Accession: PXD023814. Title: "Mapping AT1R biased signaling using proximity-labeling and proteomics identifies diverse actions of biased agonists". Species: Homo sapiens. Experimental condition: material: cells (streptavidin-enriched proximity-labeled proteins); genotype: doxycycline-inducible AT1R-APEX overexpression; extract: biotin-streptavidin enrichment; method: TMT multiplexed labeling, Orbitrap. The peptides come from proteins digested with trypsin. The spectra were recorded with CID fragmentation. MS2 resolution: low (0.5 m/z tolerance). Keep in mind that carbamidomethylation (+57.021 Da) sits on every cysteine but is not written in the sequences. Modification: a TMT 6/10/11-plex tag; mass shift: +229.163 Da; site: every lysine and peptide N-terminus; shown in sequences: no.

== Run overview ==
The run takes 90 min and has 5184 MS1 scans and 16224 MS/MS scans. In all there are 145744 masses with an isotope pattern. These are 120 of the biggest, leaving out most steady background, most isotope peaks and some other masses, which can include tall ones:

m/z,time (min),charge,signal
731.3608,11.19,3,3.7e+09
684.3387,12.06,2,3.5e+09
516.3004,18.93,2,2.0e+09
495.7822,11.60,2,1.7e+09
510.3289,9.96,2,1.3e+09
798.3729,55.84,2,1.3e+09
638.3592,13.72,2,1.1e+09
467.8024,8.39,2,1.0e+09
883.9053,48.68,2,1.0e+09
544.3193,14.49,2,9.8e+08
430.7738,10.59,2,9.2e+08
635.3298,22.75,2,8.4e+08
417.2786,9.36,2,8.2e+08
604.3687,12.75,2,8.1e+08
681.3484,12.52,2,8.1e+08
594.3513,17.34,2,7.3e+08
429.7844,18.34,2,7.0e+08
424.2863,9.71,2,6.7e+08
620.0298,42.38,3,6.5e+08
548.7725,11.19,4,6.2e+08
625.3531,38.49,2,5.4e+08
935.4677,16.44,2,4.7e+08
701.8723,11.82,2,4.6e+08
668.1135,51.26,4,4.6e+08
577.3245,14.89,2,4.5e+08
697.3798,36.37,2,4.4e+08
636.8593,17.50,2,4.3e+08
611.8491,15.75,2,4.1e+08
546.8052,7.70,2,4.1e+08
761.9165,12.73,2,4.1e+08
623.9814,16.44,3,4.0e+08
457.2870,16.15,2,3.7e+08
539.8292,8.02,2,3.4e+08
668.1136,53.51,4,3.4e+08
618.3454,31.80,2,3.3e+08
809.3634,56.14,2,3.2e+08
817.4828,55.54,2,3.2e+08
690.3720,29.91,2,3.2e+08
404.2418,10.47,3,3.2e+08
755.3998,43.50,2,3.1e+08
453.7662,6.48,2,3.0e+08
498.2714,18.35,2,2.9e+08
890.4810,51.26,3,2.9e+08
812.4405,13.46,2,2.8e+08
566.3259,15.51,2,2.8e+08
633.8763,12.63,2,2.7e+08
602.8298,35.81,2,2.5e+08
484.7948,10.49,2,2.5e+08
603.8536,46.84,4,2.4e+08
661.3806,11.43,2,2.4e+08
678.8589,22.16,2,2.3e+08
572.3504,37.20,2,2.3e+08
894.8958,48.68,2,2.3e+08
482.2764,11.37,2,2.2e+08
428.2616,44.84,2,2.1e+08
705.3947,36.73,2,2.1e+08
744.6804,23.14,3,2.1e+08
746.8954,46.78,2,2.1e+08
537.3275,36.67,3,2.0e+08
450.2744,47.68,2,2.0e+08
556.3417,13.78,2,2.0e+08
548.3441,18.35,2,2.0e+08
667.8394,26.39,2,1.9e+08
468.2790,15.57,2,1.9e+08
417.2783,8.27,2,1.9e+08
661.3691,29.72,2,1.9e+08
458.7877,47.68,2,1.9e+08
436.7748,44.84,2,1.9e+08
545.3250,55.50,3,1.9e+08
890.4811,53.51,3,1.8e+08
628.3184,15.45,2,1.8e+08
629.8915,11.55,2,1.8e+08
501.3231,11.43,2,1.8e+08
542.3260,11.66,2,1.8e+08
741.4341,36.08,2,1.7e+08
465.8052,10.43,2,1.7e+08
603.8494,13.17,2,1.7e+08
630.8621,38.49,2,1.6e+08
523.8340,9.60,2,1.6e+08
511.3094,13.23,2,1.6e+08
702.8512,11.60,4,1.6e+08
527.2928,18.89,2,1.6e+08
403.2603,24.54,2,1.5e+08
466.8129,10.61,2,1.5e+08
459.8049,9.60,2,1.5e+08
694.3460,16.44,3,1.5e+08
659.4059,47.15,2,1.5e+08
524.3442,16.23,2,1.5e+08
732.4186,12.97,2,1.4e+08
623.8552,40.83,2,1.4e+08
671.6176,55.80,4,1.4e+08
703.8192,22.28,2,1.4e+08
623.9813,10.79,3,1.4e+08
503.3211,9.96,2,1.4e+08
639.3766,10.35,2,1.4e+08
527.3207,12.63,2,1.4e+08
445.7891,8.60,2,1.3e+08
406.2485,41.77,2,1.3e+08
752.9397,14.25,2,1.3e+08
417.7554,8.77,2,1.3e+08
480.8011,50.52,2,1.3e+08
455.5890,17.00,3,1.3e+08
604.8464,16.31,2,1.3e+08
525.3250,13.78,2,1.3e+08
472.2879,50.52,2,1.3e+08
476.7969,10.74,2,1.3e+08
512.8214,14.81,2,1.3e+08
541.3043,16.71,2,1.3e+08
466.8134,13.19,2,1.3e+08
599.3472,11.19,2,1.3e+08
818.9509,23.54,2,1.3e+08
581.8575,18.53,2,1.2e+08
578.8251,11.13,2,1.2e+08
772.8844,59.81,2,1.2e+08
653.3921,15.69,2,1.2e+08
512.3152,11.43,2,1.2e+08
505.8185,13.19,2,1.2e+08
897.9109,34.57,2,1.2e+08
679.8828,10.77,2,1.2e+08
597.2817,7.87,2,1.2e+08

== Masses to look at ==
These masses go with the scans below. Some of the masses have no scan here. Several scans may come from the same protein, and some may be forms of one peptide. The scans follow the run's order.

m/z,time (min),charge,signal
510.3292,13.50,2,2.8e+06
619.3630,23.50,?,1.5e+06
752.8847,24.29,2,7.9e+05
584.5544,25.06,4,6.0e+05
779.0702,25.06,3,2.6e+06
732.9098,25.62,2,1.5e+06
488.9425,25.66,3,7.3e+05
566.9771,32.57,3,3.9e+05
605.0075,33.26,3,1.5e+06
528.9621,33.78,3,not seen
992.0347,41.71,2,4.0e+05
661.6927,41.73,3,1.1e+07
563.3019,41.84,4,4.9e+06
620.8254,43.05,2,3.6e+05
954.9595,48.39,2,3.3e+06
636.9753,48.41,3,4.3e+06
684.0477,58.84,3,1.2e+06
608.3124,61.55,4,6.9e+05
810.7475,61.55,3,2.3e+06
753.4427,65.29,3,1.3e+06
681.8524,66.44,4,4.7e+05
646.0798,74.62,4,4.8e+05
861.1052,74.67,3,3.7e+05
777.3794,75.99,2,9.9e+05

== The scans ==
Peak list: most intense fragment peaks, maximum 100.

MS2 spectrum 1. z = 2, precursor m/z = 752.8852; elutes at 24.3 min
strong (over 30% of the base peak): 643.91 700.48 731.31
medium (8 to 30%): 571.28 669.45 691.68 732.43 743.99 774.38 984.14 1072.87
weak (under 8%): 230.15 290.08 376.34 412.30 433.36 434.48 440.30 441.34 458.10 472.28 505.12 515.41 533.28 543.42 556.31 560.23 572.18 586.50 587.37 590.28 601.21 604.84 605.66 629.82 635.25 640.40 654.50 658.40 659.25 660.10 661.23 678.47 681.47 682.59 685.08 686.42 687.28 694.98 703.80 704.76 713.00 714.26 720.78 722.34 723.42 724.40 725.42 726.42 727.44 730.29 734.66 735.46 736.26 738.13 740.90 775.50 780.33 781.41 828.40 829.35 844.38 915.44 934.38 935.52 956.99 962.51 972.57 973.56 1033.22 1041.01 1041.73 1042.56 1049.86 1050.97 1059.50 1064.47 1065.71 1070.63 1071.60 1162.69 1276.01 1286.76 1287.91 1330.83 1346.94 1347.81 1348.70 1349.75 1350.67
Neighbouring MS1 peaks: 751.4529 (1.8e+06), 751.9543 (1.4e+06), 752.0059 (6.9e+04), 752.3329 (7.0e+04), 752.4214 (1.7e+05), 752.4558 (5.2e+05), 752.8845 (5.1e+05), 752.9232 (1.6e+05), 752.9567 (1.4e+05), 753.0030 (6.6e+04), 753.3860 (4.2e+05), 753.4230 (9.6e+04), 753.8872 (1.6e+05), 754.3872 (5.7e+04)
Candidates, best first:
* NNLCPSGSNIIS (99%)
Identified fragments: {"b2-H2O": 440.30, "b2-H2O iso1": 441.34, "a3": 543.42, "b3": 571.28, "b4": 731.31, "b4 iso1": 732.43, "precursor-H2O++": 743.99, "y8": 774.38, "y8 iso1": 775.50, "b5": 828.40, "b6": 915.44, "y9": 934.38, "y9 iso1": 935.52, "b7": 972.57, "b7 iso1": 973.56, "b8": 1059.50, "b10": 1286.76, "b10 iso1": 1287.91}

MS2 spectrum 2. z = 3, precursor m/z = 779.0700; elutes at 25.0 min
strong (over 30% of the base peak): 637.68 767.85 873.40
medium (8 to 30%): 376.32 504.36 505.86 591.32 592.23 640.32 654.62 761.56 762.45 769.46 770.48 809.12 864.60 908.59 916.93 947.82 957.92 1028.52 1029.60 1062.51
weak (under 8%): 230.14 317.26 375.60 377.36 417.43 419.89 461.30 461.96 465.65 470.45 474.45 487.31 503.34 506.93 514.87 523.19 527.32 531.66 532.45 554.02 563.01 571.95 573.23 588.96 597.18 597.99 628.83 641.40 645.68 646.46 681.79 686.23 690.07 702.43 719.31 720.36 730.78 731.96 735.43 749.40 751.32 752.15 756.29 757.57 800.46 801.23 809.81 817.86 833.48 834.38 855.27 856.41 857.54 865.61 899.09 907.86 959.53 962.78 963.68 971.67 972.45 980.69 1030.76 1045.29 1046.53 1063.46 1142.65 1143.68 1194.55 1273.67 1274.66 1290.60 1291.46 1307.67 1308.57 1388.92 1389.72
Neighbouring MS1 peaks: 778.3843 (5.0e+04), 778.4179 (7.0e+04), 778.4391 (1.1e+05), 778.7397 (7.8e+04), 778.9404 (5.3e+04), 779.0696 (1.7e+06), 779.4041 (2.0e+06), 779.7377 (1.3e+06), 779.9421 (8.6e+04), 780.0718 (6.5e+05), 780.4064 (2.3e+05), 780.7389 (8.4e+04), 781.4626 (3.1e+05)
Candidates, best first:
* SPLIESTANMDNNQSQK (99%)
Identified fragments: {"b1": 317.26, "y1": 376.32, "y1 iso1": 377.36, "y2-NH3": 487.31, "y2": 504.36, "b8-H2O++": 505.86, "b8++": 514.87, "b3": 527.32, "b9++": 571.95, "y3": 591.32, "y3 iso1": 592.23, "b10++": 637.68, "b4": 640.32, "b4 iso1": 641.40, "y9++": 654.62, "y4-NH3": 702.43, "y4": 719.31, "y4 iso1": 720.36, "b5": 769.46, "b13++": 809.12, "y5": 833.48, "y5 iso1": 834.38, "b6": 856.41, "b6 iso1": 857.54, "b14++": 873.40, "b15++": 916.93, "b8": 1028.52, "y7": 1062.51, "y7 iso1": 1063.46, "b9": 1142.65, "b9 iso1": 1143.68, "b10": 1273.67, "y9": 1307.67}

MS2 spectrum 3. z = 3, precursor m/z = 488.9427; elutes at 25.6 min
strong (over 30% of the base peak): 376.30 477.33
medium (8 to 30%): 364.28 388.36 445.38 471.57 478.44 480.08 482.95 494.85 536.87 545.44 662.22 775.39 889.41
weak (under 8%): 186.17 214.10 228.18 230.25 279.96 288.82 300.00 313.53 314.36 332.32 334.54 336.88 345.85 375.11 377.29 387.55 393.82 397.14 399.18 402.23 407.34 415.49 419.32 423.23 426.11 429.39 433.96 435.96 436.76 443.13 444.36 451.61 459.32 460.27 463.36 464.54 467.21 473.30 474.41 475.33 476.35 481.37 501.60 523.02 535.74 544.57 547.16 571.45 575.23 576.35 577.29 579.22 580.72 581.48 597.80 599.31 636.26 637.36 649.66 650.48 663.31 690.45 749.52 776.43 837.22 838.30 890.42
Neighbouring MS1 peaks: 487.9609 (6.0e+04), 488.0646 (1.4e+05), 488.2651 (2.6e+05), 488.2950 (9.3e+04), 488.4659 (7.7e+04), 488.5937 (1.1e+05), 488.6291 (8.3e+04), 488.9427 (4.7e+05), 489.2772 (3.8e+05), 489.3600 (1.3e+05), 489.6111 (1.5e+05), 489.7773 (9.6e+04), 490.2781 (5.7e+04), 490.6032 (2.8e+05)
Candidates, best first:
* MDADINVTK (99%)
Identified fragments: {"y3++": 288.82, "y4++": 345.85, "y1": 376.30, "y1 iso1": 377.29, "b5++": 388.36, "b6++": 445.38, "y2-H2O": 459.32, "b2": 476.35, "y2": 477.33, "y2 iso1": 478.44, "precursor-H2O+++": 482.95, "b7++": 494.85, "b8++": 545.44, "b4": 662.22, "b4 iso1": 663.31, "b5": 775.39, "b5 iso1": 776.43, "b6": 889.41, "b6 iso1": 890.42}

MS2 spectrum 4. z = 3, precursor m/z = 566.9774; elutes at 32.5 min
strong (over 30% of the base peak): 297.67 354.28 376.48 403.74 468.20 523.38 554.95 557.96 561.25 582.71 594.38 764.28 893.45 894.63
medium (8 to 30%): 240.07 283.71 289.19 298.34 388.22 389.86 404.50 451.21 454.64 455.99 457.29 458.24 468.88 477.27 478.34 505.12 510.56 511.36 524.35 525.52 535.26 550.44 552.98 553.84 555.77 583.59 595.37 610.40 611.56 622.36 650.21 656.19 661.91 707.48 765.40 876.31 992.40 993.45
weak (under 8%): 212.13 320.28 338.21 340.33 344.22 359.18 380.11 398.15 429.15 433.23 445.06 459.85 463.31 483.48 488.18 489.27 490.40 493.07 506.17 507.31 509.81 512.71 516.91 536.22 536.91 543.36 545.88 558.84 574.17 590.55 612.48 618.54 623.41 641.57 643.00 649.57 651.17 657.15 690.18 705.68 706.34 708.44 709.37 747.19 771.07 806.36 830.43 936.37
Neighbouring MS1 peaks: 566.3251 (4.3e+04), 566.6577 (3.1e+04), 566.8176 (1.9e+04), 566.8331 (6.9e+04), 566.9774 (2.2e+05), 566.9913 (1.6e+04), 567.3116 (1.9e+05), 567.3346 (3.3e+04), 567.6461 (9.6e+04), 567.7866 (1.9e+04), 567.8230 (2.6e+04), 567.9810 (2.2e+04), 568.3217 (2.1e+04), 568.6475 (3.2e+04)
Candidates, best first:
* NLHLVENDFVGGR (99%)
Identified fragments: {"y3": 289.19, "b3++": 297.67, "b1": 344.22, "b4++": 354.28, "y4": 388.22, "b5++": 403.74, "b2": 457.29, "b2 iso1": 458.24, "b6++": 468.20, "b7++": 525.52, "y5": 535.26, "y5 iso1": 536.22, "precursor-H2O+++": 561.25, "b8++": 582.71, "b3": 594.38, "b3 iso1": 595.37, "y6": 650.21, "y6 iso1": 651.17, "b9++": 656.19, "b4": 707.48, "b4 iso1": 708.44, "y7": 764.28, "y7 iso1": 765.40, "b5": 806.36, "y8": 893.45, "y8 iso1": 894.63, "y9": 992.40, "y9 iso1": 993.45}

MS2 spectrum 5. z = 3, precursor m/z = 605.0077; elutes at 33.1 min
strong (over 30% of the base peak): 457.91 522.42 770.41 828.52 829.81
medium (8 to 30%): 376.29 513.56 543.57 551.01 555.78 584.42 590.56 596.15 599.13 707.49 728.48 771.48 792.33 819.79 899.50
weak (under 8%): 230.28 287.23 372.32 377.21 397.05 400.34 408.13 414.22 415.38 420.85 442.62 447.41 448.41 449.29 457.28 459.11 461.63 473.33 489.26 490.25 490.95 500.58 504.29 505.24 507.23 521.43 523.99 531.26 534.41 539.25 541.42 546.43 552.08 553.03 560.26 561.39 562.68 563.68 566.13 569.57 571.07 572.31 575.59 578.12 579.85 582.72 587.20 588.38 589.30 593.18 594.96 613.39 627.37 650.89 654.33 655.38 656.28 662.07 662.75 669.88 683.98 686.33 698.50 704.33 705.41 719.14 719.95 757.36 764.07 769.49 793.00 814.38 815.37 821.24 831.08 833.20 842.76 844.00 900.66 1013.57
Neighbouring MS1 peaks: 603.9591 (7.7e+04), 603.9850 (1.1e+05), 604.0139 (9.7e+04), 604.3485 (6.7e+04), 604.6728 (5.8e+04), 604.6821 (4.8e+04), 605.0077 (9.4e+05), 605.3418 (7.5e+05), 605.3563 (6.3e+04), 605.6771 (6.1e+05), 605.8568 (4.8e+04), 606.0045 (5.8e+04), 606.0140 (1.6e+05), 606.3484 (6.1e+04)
Candidates, best first: unknown

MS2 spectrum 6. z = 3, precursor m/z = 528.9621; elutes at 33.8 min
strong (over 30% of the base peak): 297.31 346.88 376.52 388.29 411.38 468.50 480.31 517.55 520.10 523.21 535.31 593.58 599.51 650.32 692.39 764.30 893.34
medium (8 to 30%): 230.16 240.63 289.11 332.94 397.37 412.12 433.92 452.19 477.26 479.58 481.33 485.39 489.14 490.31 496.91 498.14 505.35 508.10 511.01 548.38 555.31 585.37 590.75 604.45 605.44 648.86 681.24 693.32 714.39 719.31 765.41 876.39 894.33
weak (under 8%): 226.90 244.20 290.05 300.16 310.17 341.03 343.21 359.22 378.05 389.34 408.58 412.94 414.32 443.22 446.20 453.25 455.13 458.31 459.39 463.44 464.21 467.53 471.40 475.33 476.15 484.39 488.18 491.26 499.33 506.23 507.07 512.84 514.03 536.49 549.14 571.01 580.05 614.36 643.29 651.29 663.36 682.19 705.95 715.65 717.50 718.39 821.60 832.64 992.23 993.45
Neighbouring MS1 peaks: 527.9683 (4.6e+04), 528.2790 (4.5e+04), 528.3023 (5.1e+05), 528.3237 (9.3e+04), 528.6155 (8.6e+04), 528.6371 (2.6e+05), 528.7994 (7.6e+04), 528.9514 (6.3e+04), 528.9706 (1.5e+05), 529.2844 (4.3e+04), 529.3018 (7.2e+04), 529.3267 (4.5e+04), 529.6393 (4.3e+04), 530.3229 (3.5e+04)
Against scan 4, this peptide measures about 114.05 Da lighter. The peaks in common include that scan's y3, y4, y5, y6, y7 and y8. Moved by the same mass, divided by the ion's charge: that scan's b2 to 343.21 (b1 here), b3 to 480.31 (b2 here), b3++ to 240.63 (b2++ here), b4 to 593.58 (b3 here), b4++ to 297.31 (b3++ here).
Candidates, best first:
* LHLVENDFVGGR (99%)
Identified fragments: {"b2++": 240.63, "y3": 289.11, "b3++": 297.31, "b1": 343.21, "b4++": 346.88, "y4": 388.29, "y4 iso1": 389.34, "b5++": 411.38, "b6++": 468.50, "b2": 480.31, "b2 iso1": 481.33, "y9++": 496.91, "precursor-H2O+++": 523.21, "y5": 535.31, "y5 iso1": 536.49, "b3": 593.58, "b8++": 599.51, "b9++": 648.86, "y6": 650.32, "y6 iso1": 651.29, "b4": 692.39, "b4 iso1": 693.32, "b11++": 705.95, "y7": 764.30, "y7 iso1": 765.41, "b5": 821.60, "y8": 893.34, "y8 iso1": 894.33}

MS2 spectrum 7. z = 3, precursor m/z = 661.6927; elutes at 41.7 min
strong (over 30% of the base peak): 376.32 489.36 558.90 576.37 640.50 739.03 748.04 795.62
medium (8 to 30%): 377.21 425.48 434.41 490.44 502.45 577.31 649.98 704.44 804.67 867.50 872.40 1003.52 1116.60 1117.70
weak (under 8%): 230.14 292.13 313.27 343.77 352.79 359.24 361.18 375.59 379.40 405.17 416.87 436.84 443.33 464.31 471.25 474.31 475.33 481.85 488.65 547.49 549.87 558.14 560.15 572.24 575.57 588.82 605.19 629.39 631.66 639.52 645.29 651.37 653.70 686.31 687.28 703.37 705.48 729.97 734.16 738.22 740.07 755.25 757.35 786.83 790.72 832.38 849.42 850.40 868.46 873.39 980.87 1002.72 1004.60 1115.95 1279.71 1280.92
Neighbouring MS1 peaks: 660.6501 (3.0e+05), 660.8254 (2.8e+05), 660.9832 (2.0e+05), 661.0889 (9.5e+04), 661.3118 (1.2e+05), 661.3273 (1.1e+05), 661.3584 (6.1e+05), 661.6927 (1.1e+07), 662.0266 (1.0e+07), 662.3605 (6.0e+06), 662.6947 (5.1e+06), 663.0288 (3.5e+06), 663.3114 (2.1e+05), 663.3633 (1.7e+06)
Candidates, best first:
* NVEGQDMLYQSLK (99%)
Identified fragments: {"y4++": 352.79, "y1": 376.32, "y1 iso1": 377.21, "y5++": 434.41, "b6++": 436.84, "y2": 489.36, "y2 iso1": 490.44, "b7++": 502.45, "b8++": 558.90, "b3": 572.24, "y3": 576.37, "y3 iso1": 577.31, "b9++": 640.50, "y4": 704.44, "y4 iso1": 705.48, "b11-H2O++": 739.03, "b11++": 748.04, "b5": 757.35, "b12-H2O++": 795.62, "b12++": 804.67, "y5-H2O": 849.42, "y5": 867.50, "y5 iso1": 868.46, "b6": 872.40, "b6 iso1": 873.39, "b7": 1003.52, "b7 iso1": 1004.60, "b8": 1116.60, "b8 iso1": 1117.70, "b9": 1279.71}

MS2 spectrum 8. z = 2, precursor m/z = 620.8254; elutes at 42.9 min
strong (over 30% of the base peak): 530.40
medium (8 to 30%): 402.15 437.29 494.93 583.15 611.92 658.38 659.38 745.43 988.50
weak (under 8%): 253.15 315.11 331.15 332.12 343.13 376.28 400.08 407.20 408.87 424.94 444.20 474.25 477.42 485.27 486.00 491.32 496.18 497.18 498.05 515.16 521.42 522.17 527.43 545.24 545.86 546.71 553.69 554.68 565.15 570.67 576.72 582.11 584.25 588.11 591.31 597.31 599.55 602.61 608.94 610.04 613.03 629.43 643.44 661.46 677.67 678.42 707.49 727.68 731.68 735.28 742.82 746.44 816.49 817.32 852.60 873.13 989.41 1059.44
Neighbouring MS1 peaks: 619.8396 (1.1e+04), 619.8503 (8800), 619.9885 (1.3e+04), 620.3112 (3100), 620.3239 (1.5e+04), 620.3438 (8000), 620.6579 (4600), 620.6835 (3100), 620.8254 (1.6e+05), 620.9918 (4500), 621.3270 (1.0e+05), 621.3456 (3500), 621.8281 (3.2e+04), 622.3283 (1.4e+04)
Candidates, best first:
* IMAISAGDAY (99%)
Identified fragments: {"y2": 253.15, "y4-H2O": 407.20, "y5": 496.18, "y5 iso1": 497.18, "b3": 545.24, "y6-H2O": 565.15, "y6": 583.15, "y6 iso1": 584.25, "precursor-H2O++": 611.92, "b4": 658.38, "b4 iso1": 659.38, "b5": 745.43, "b5 iso1": 746.44, "b6": 816.49, "b6 iso1": 817.32, "b8": 988.50, "b8 iso1": 989.41, "b9": 1059.44}

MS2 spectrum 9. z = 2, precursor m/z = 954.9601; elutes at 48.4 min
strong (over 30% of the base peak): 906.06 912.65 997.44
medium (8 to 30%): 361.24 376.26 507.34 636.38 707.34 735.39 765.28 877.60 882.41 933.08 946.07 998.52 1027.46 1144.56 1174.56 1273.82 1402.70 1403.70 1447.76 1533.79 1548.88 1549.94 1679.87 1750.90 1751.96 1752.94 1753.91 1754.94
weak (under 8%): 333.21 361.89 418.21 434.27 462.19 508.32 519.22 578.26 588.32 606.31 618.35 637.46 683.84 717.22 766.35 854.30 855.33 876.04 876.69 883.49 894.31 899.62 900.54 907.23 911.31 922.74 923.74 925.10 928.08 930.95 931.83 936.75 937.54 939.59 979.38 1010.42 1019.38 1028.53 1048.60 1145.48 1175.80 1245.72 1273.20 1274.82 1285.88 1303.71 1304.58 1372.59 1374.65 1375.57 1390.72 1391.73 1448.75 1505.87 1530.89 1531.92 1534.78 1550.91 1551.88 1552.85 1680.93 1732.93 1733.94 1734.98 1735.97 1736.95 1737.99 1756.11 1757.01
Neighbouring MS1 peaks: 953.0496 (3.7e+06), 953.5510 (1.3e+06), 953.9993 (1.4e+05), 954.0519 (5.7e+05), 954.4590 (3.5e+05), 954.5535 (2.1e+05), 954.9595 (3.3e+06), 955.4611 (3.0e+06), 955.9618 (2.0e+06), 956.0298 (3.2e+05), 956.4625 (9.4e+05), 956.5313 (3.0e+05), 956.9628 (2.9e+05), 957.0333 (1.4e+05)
Candidates, best first:
* MTGSEFDFEEMK (99%)
Identified fragments: {"a1": 333.21, "b1": 361.24, "y1": 376.26, "b2": 462.19, "y2": 507.34, "y2 iso1": 508.32, "b3": 519.22, "a4": 578.26, "b4": 606.31, "y3-H2O": 618.35, "y3": 636.38, "y3 iso1": 637.46, "a5": 707.34, "b5-H2O": 717.22, "b5": 735.39, "y4": 765.28, "y4 iso1": 766.35, "b6": 882.41, "b6 iso1": 883.49, "y5": 912.65, "precursor-H2O++": 946.07, "b7-H2O": 979.38, "b7": 997.44, "b7 iso1": 998.52, "y6-NH3": 1010.42, "y6": 1027.46, "y6 iso1": 1028.53, "b8": 1144.56, "b8 iso1": 1145.48, "y7": 1174.56, "b9": 1273.82, "b9 iso1": 1274.82, "y8": 1303.71, "y8 iso1": 1304.58, "y9": 1390.72, "y9 iso1": 1391.73, "b10": 1402.70, "b10 iso1": 1403.70, "y10": 1447.76, "y10 iso1": 1448.75, "b11": 1533.79, "b11 iso1": 1534.78, "y11": 1548.88, "y11 iso1": 1549.94}

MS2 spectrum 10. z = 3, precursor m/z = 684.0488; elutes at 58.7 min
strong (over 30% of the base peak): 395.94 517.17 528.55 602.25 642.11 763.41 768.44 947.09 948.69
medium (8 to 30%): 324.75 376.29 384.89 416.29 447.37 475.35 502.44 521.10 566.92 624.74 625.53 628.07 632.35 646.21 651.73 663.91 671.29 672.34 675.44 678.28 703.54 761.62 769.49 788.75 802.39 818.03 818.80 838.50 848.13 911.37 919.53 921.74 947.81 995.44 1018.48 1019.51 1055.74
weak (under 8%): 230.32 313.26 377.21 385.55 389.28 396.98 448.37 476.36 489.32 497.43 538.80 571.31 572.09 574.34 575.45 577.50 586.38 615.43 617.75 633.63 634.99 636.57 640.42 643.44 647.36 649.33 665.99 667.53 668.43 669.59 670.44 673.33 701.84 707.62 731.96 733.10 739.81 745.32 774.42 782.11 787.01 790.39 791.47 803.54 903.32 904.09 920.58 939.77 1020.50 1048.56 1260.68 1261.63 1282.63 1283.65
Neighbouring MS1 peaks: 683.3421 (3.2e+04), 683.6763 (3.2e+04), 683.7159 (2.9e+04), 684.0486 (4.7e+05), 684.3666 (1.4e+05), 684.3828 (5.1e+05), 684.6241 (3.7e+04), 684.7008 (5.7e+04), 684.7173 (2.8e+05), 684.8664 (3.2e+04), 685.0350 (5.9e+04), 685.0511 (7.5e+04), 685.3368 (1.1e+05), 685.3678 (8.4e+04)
Candidates, best first:
* WIGSETDLEPPVVK, carrying a sodium ion in place of a proton (+21.982 Da) at an undetermined site (90%)
Identified fragments: {"y1": 376.29, "y1 iso1": 377.21, "y5++": 384.89, "b1": 416.29, "y2": 475.35, "y7++": 517.17, "b3": 586.38, "y9++": 624.74, "b9++": 642.11, "y4": 671.29, "precursor-H2O+++": 678.28, "y12++": 761.62, "y5": 768.44, "y5 iso1": 769.49, "b12++": 788.75, "b5": 802.39, "b5 iso1": 803.54, "y13++": 818.03, "b6": 903.32, "y6": 919.53, "y6 iso1": 920.58, "b7": 1018.48, "b7 iso1": 1019.51, "b9": 1282.63, "b9 iso1": 1283.65}

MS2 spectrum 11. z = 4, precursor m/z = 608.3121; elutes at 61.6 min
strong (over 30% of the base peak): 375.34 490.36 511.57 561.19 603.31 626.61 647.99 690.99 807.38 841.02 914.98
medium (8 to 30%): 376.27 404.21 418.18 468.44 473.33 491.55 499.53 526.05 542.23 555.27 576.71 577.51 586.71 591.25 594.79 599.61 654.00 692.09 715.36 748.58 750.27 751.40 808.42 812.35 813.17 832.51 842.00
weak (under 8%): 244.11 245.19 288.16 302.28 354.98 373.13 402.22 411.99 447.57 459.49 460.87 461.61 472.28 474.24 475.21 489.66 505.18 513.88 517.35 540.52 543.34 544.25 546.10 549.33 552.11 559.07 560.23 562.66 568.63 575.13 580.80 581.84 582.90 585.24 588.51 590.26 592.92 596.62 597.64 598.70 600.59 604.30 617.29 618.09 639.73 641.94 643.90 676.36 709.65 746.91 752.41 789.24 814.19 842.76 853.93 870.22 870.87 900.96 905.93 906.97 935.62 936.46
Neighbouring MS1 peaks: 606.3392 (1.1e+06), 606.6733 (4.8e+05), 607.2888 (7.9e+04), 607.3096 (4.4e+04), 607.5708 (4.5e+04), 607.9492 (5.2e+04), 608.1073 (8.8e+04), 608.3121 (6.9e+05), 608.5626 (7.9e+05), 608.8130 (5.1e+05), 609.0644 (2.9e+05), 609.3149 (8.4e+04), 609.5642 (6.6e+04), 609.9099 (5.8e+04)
Candidates, best first:
* LHDINAQMVEDQGFLDSLR (99%)
Identified fragments: {"y2": 288.16, "y3": 375.34, "y7++": 404.21, "y8++": 468.44, "y4": 490.36, "y4 iso1": 491.55, "b7++": 511.57, "y9++": 526.05, "b8++": 576.71, "y5": 603.31, "y5 iso1": 604.30, "b9++": 626.61, "b10++": 690.99, "b11++": 748.58, "y6": 750.27, "y6 iso1": 751.40, "y7": 807.38, "y7 iso1": 808.42, "b12++": 812.35, "b13++": 841.02}

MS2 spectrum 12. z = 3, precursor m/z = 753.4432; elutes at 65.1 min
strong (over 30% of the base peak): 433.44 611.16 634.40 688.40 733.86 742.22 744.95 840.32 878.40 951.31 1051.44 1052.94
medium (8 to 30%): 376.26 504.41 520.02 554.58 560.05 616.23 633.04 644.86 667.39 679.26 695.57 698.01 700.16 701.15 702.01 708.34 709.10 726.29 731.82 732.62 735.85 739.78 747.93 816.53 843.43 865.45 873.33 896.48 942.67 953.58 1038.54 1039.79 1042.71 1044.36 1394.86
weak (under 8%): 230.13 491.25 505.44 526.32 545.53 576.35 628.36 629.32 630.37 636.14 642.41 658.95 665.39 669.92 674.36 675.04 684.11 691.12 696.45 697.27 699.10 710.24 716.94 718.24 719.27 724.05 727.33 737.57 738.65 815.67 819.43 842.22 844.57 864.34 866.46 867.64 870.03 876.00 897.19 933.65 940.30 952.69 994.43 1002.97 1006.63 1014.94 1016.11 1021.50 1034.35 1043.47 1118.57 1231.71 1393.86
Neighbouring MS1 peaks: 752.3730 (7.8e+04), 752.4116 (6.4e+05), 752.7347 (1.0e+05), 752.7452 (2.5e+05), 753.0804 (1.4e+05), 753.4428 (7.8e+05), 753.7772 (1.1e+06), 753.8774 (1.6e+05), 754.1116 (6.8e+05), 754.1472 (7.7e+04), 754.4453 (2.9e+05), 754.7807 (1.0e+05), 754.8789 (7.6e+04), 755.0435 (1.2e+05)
Candidates, best first: no peptide assigned

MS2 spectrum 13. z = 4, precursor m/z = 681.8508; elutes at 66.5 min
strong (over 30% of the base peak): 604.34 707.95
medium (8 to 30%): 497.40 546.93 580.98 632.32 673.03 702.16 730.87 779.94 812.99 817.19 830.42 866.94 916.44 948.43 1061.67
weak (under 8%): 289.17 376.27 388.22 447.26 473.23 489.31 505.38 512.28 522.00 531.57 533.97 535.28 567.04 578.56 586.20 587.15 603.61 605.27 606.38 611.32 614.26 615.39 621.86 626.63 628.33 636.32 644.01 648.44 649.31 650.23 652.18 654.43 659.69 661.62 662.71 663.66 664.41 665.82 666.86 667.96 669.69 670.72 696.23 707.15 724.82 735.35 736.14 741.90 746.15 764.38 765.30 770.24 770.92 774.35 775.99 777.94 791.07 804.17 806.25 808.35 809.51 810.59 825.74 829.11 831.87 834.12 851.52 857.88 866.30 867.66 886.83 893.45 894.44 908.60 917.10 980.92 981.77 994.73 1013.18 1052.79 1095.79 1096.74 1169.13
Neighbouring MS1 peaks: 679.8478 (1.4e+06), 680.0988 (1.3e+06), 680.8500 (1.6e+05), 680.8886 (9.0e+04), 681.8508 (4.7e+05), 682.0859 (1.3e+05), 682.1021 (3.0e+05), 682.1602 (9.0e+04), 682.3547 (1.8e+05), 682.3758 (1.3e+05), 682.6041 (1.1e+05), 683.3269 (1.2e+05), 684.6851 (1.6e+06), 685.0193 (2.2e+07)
Relative to scan 4, the neutral mass is about 1025.46 Da heavier. Shared peaks include scan 4's y3, y4, y5, y6, y7 and y8. Shifted by that mass, divided by the ion's charge: that scan's b5++ to 916.44 (b14++ here), b9++ to 1169.13 (b18++ here).
Candidates, best first:
* TSSVPEYVYNLHLVENDFVGGR (99%)
Identified fragments: {"y3": 289.17, "y4": 388.22, "b3": 505.38, "y5": 535.28, "b8++": 546.93, "b4": 604.34, "b4 iso1": 605.27, "y11++": 621.86, "y6-H2O or y16+++": 632.32, "y6": 650.23, "y18+++": 707.95, "y7": 764.38, "y7 iso1": 765.30, "y14++": 817.19, "b6": 830.42, "b13++ or y15++": 866.94, "y8": 893.45, "y8 iso1": 894.44, "b14++": 916.44, "y16++": 948.43, "b18++": 1169.13}

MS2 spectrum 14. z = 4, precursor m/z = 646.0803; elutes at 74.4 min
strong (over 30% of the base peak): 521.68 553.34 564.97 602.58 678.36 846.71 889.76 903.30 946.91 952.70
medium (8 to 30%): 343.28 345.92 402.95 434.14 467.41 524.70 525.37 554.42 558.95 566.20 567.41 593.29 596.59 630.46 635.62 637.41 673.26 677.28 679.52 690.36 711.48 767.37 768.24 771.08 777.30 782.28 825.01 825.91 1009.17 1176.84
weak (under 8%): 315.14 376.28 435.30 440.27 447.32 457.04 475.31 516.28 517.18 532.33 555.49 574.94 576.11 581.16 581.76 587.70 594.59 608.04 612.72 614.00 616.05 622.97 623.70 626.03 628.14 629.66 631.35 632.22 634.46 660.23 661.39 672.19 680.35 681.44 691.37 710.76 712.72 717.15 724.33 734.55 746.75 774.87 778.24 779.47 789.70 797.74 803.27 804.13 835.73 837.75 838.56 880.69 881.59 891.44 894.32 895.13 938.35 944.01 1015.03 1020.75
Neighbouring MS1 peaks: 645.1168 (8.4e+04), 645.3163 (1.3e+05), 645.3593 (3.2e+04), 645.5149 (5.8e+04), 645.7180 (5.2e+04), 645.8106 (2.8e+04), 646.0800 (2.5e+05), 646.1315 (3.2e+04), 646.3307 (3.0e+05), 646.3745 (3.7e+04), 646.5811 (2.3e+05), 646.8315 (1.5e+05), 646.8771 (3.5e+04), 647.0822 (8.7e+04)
Candidates, best first:
* IPIHNEDITYDELVLMMQR + a sodium ion in place of a proton (+21.982 Da) (site open) (90%)
Identified fragments: {"a1": 315.14, "b1": 343.28, "b4++": 345.92, "b5++": 402.95, "y3": 434.14, "y3 iso1": 435.30, "b2": 440.27, "b6++": 467.41, "y8++": 521.68, "b7++": 524.70, "a3": 525.37, "b3": 553.34, "b3 iso1": 554.42, "y16+++": 677.28, "y5": 678.36, "y5 iso1": 679.52, "b4": 690.36, "b4 iso1": 691.37, "y11++": 710.76, "y12++": 767.37, "b11++": 771.08, "y6": 777.30, "y6 iso1": 778.24, "y13++": 825.01, "b12++": 846.71, "y14++": 889.76, "b13++": 903.30, "y15++": 946.91, "b14++": 952.70, "b15++": 1009.17, "y16++": 1015.03}

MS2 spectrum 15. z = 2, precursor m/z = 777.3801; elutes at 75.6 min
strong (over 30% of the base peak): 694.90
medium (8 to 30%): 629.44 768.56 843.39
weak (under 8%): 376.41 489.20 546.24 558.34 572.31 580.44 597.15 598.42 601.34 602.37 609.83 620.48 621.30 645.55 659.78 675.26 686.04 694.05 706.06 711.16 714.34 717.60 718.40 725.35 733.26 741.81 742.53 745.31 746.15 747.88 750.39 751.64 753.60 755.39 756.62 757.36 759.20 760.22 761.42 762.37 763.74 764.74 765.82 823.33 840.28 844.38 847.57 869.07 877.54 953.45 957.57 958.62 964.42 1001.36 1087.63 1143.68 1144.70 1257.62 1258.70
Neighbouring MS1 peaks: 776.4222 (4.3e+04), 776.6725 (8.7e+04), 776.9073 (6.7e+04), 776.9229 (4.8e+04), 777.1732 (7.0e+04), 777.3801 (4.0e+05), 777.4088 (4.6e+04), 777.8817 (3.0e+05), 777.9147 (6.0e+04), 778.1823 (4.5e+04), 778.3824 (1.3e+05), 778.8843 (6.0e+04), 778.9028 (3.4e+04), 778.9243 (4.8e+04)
Candidates, best first:
* EEILENWNMF (99%)
Identified fragments: {"b3": 601.34, "b3 iso1": 602.37, "y5": 711.16, "b4": 714.34, "precursor-H2O++": 768.56, "y6": 840.28, "b5": 843.39, "b5 iso1": 844.38, "b6": 957.57, "b6 iso1": 958.62, "b7": 1143.68, "b7 iso1": 1144.70, "b8": 1257.62, "b8 iso1": 1258.70}

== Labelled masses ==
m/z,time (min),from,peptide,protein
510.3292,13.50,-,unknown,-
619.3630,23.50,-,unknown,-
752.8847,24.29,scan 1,NNLCPSGSNIIS,CD81
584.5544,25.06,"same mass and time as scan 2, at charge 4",SPLIESTANMDNNQSQK,PPP1R12A
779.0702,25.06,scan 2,SPLIESTANMDNNQSQK,PPP1R12A
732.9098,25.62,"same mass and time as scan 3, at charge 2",MDADINVTK,FNBP1
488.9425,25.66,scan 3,MDADINVTK,FNBP1
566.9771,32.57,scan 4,NLHLVENDFVGGR,PKP2
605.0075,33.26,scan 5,unknown,-
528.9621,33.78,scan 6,LHLVENDFVGGR,PKP2
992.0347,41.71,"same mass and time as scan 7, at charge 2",NVEGQDMLYQSLK,AP2B1 (or a close relative)
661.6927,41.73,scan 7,NVEGQDMLYQSLK,AP2B1 (or a close relative)
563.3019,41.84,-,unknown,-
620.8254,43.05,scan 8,IMAISAGDAY,PKP2
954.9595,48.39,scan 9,MTGSEFDFEEMK,GDI2
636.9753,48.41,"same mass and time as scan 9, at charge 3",MTGSEFDFEEMK,GDI2
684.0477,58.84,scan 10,"WIGSETDLEPPVVK, carrying a sodium ion in place of a proton (+21.982 Da) at an undetermined site",PPP1R12A
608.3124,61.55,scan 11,LHDINAQMVEDQGFLDSLR,AP2B1
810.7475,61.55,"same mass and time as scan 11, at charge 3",LHDINAQMVEDQGFLDSLR,AP2B1
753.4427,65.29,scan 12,unknown,-
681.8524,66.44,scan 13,TSSVPEYVYNLHLVENDFVGGR,PKP2
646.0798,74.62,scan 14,"IPIHNEDITYDELVLMMQR plus a sodium ion in place of a proton (+21.982 Da), site not determined",TFG
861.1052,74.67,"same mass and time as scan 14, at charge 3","IPIHNEDITYDELVLMMQR, carrying a sodium ion in place of a proton (+21.982 Da) at an undetermined site",TFG
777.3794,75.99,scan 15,EEILENWNMF,RCN1

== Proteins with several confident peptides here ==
- Scans 2 and 10: 2 peptides of Protein phosphatase 1 regulatory subunit 12A (PPP1R12A, O14974). These scans cover residues 17-30 and 299-315 of its 1030 residues.
- Scans 4, 6, 8 and 13: 4 peptides of Plakophilin-2 (PKP2, Q99959). These scans cover residues 80-101 and 822-831 of its 881 residues.
- Scans 7 and 11: 2 peptides of AP-2 complex subunit beta (AP2B1, P63010). These scans cover residues 148-166 and 880-892 of its 937 residues. 1 of the peptides could also come from a close relative.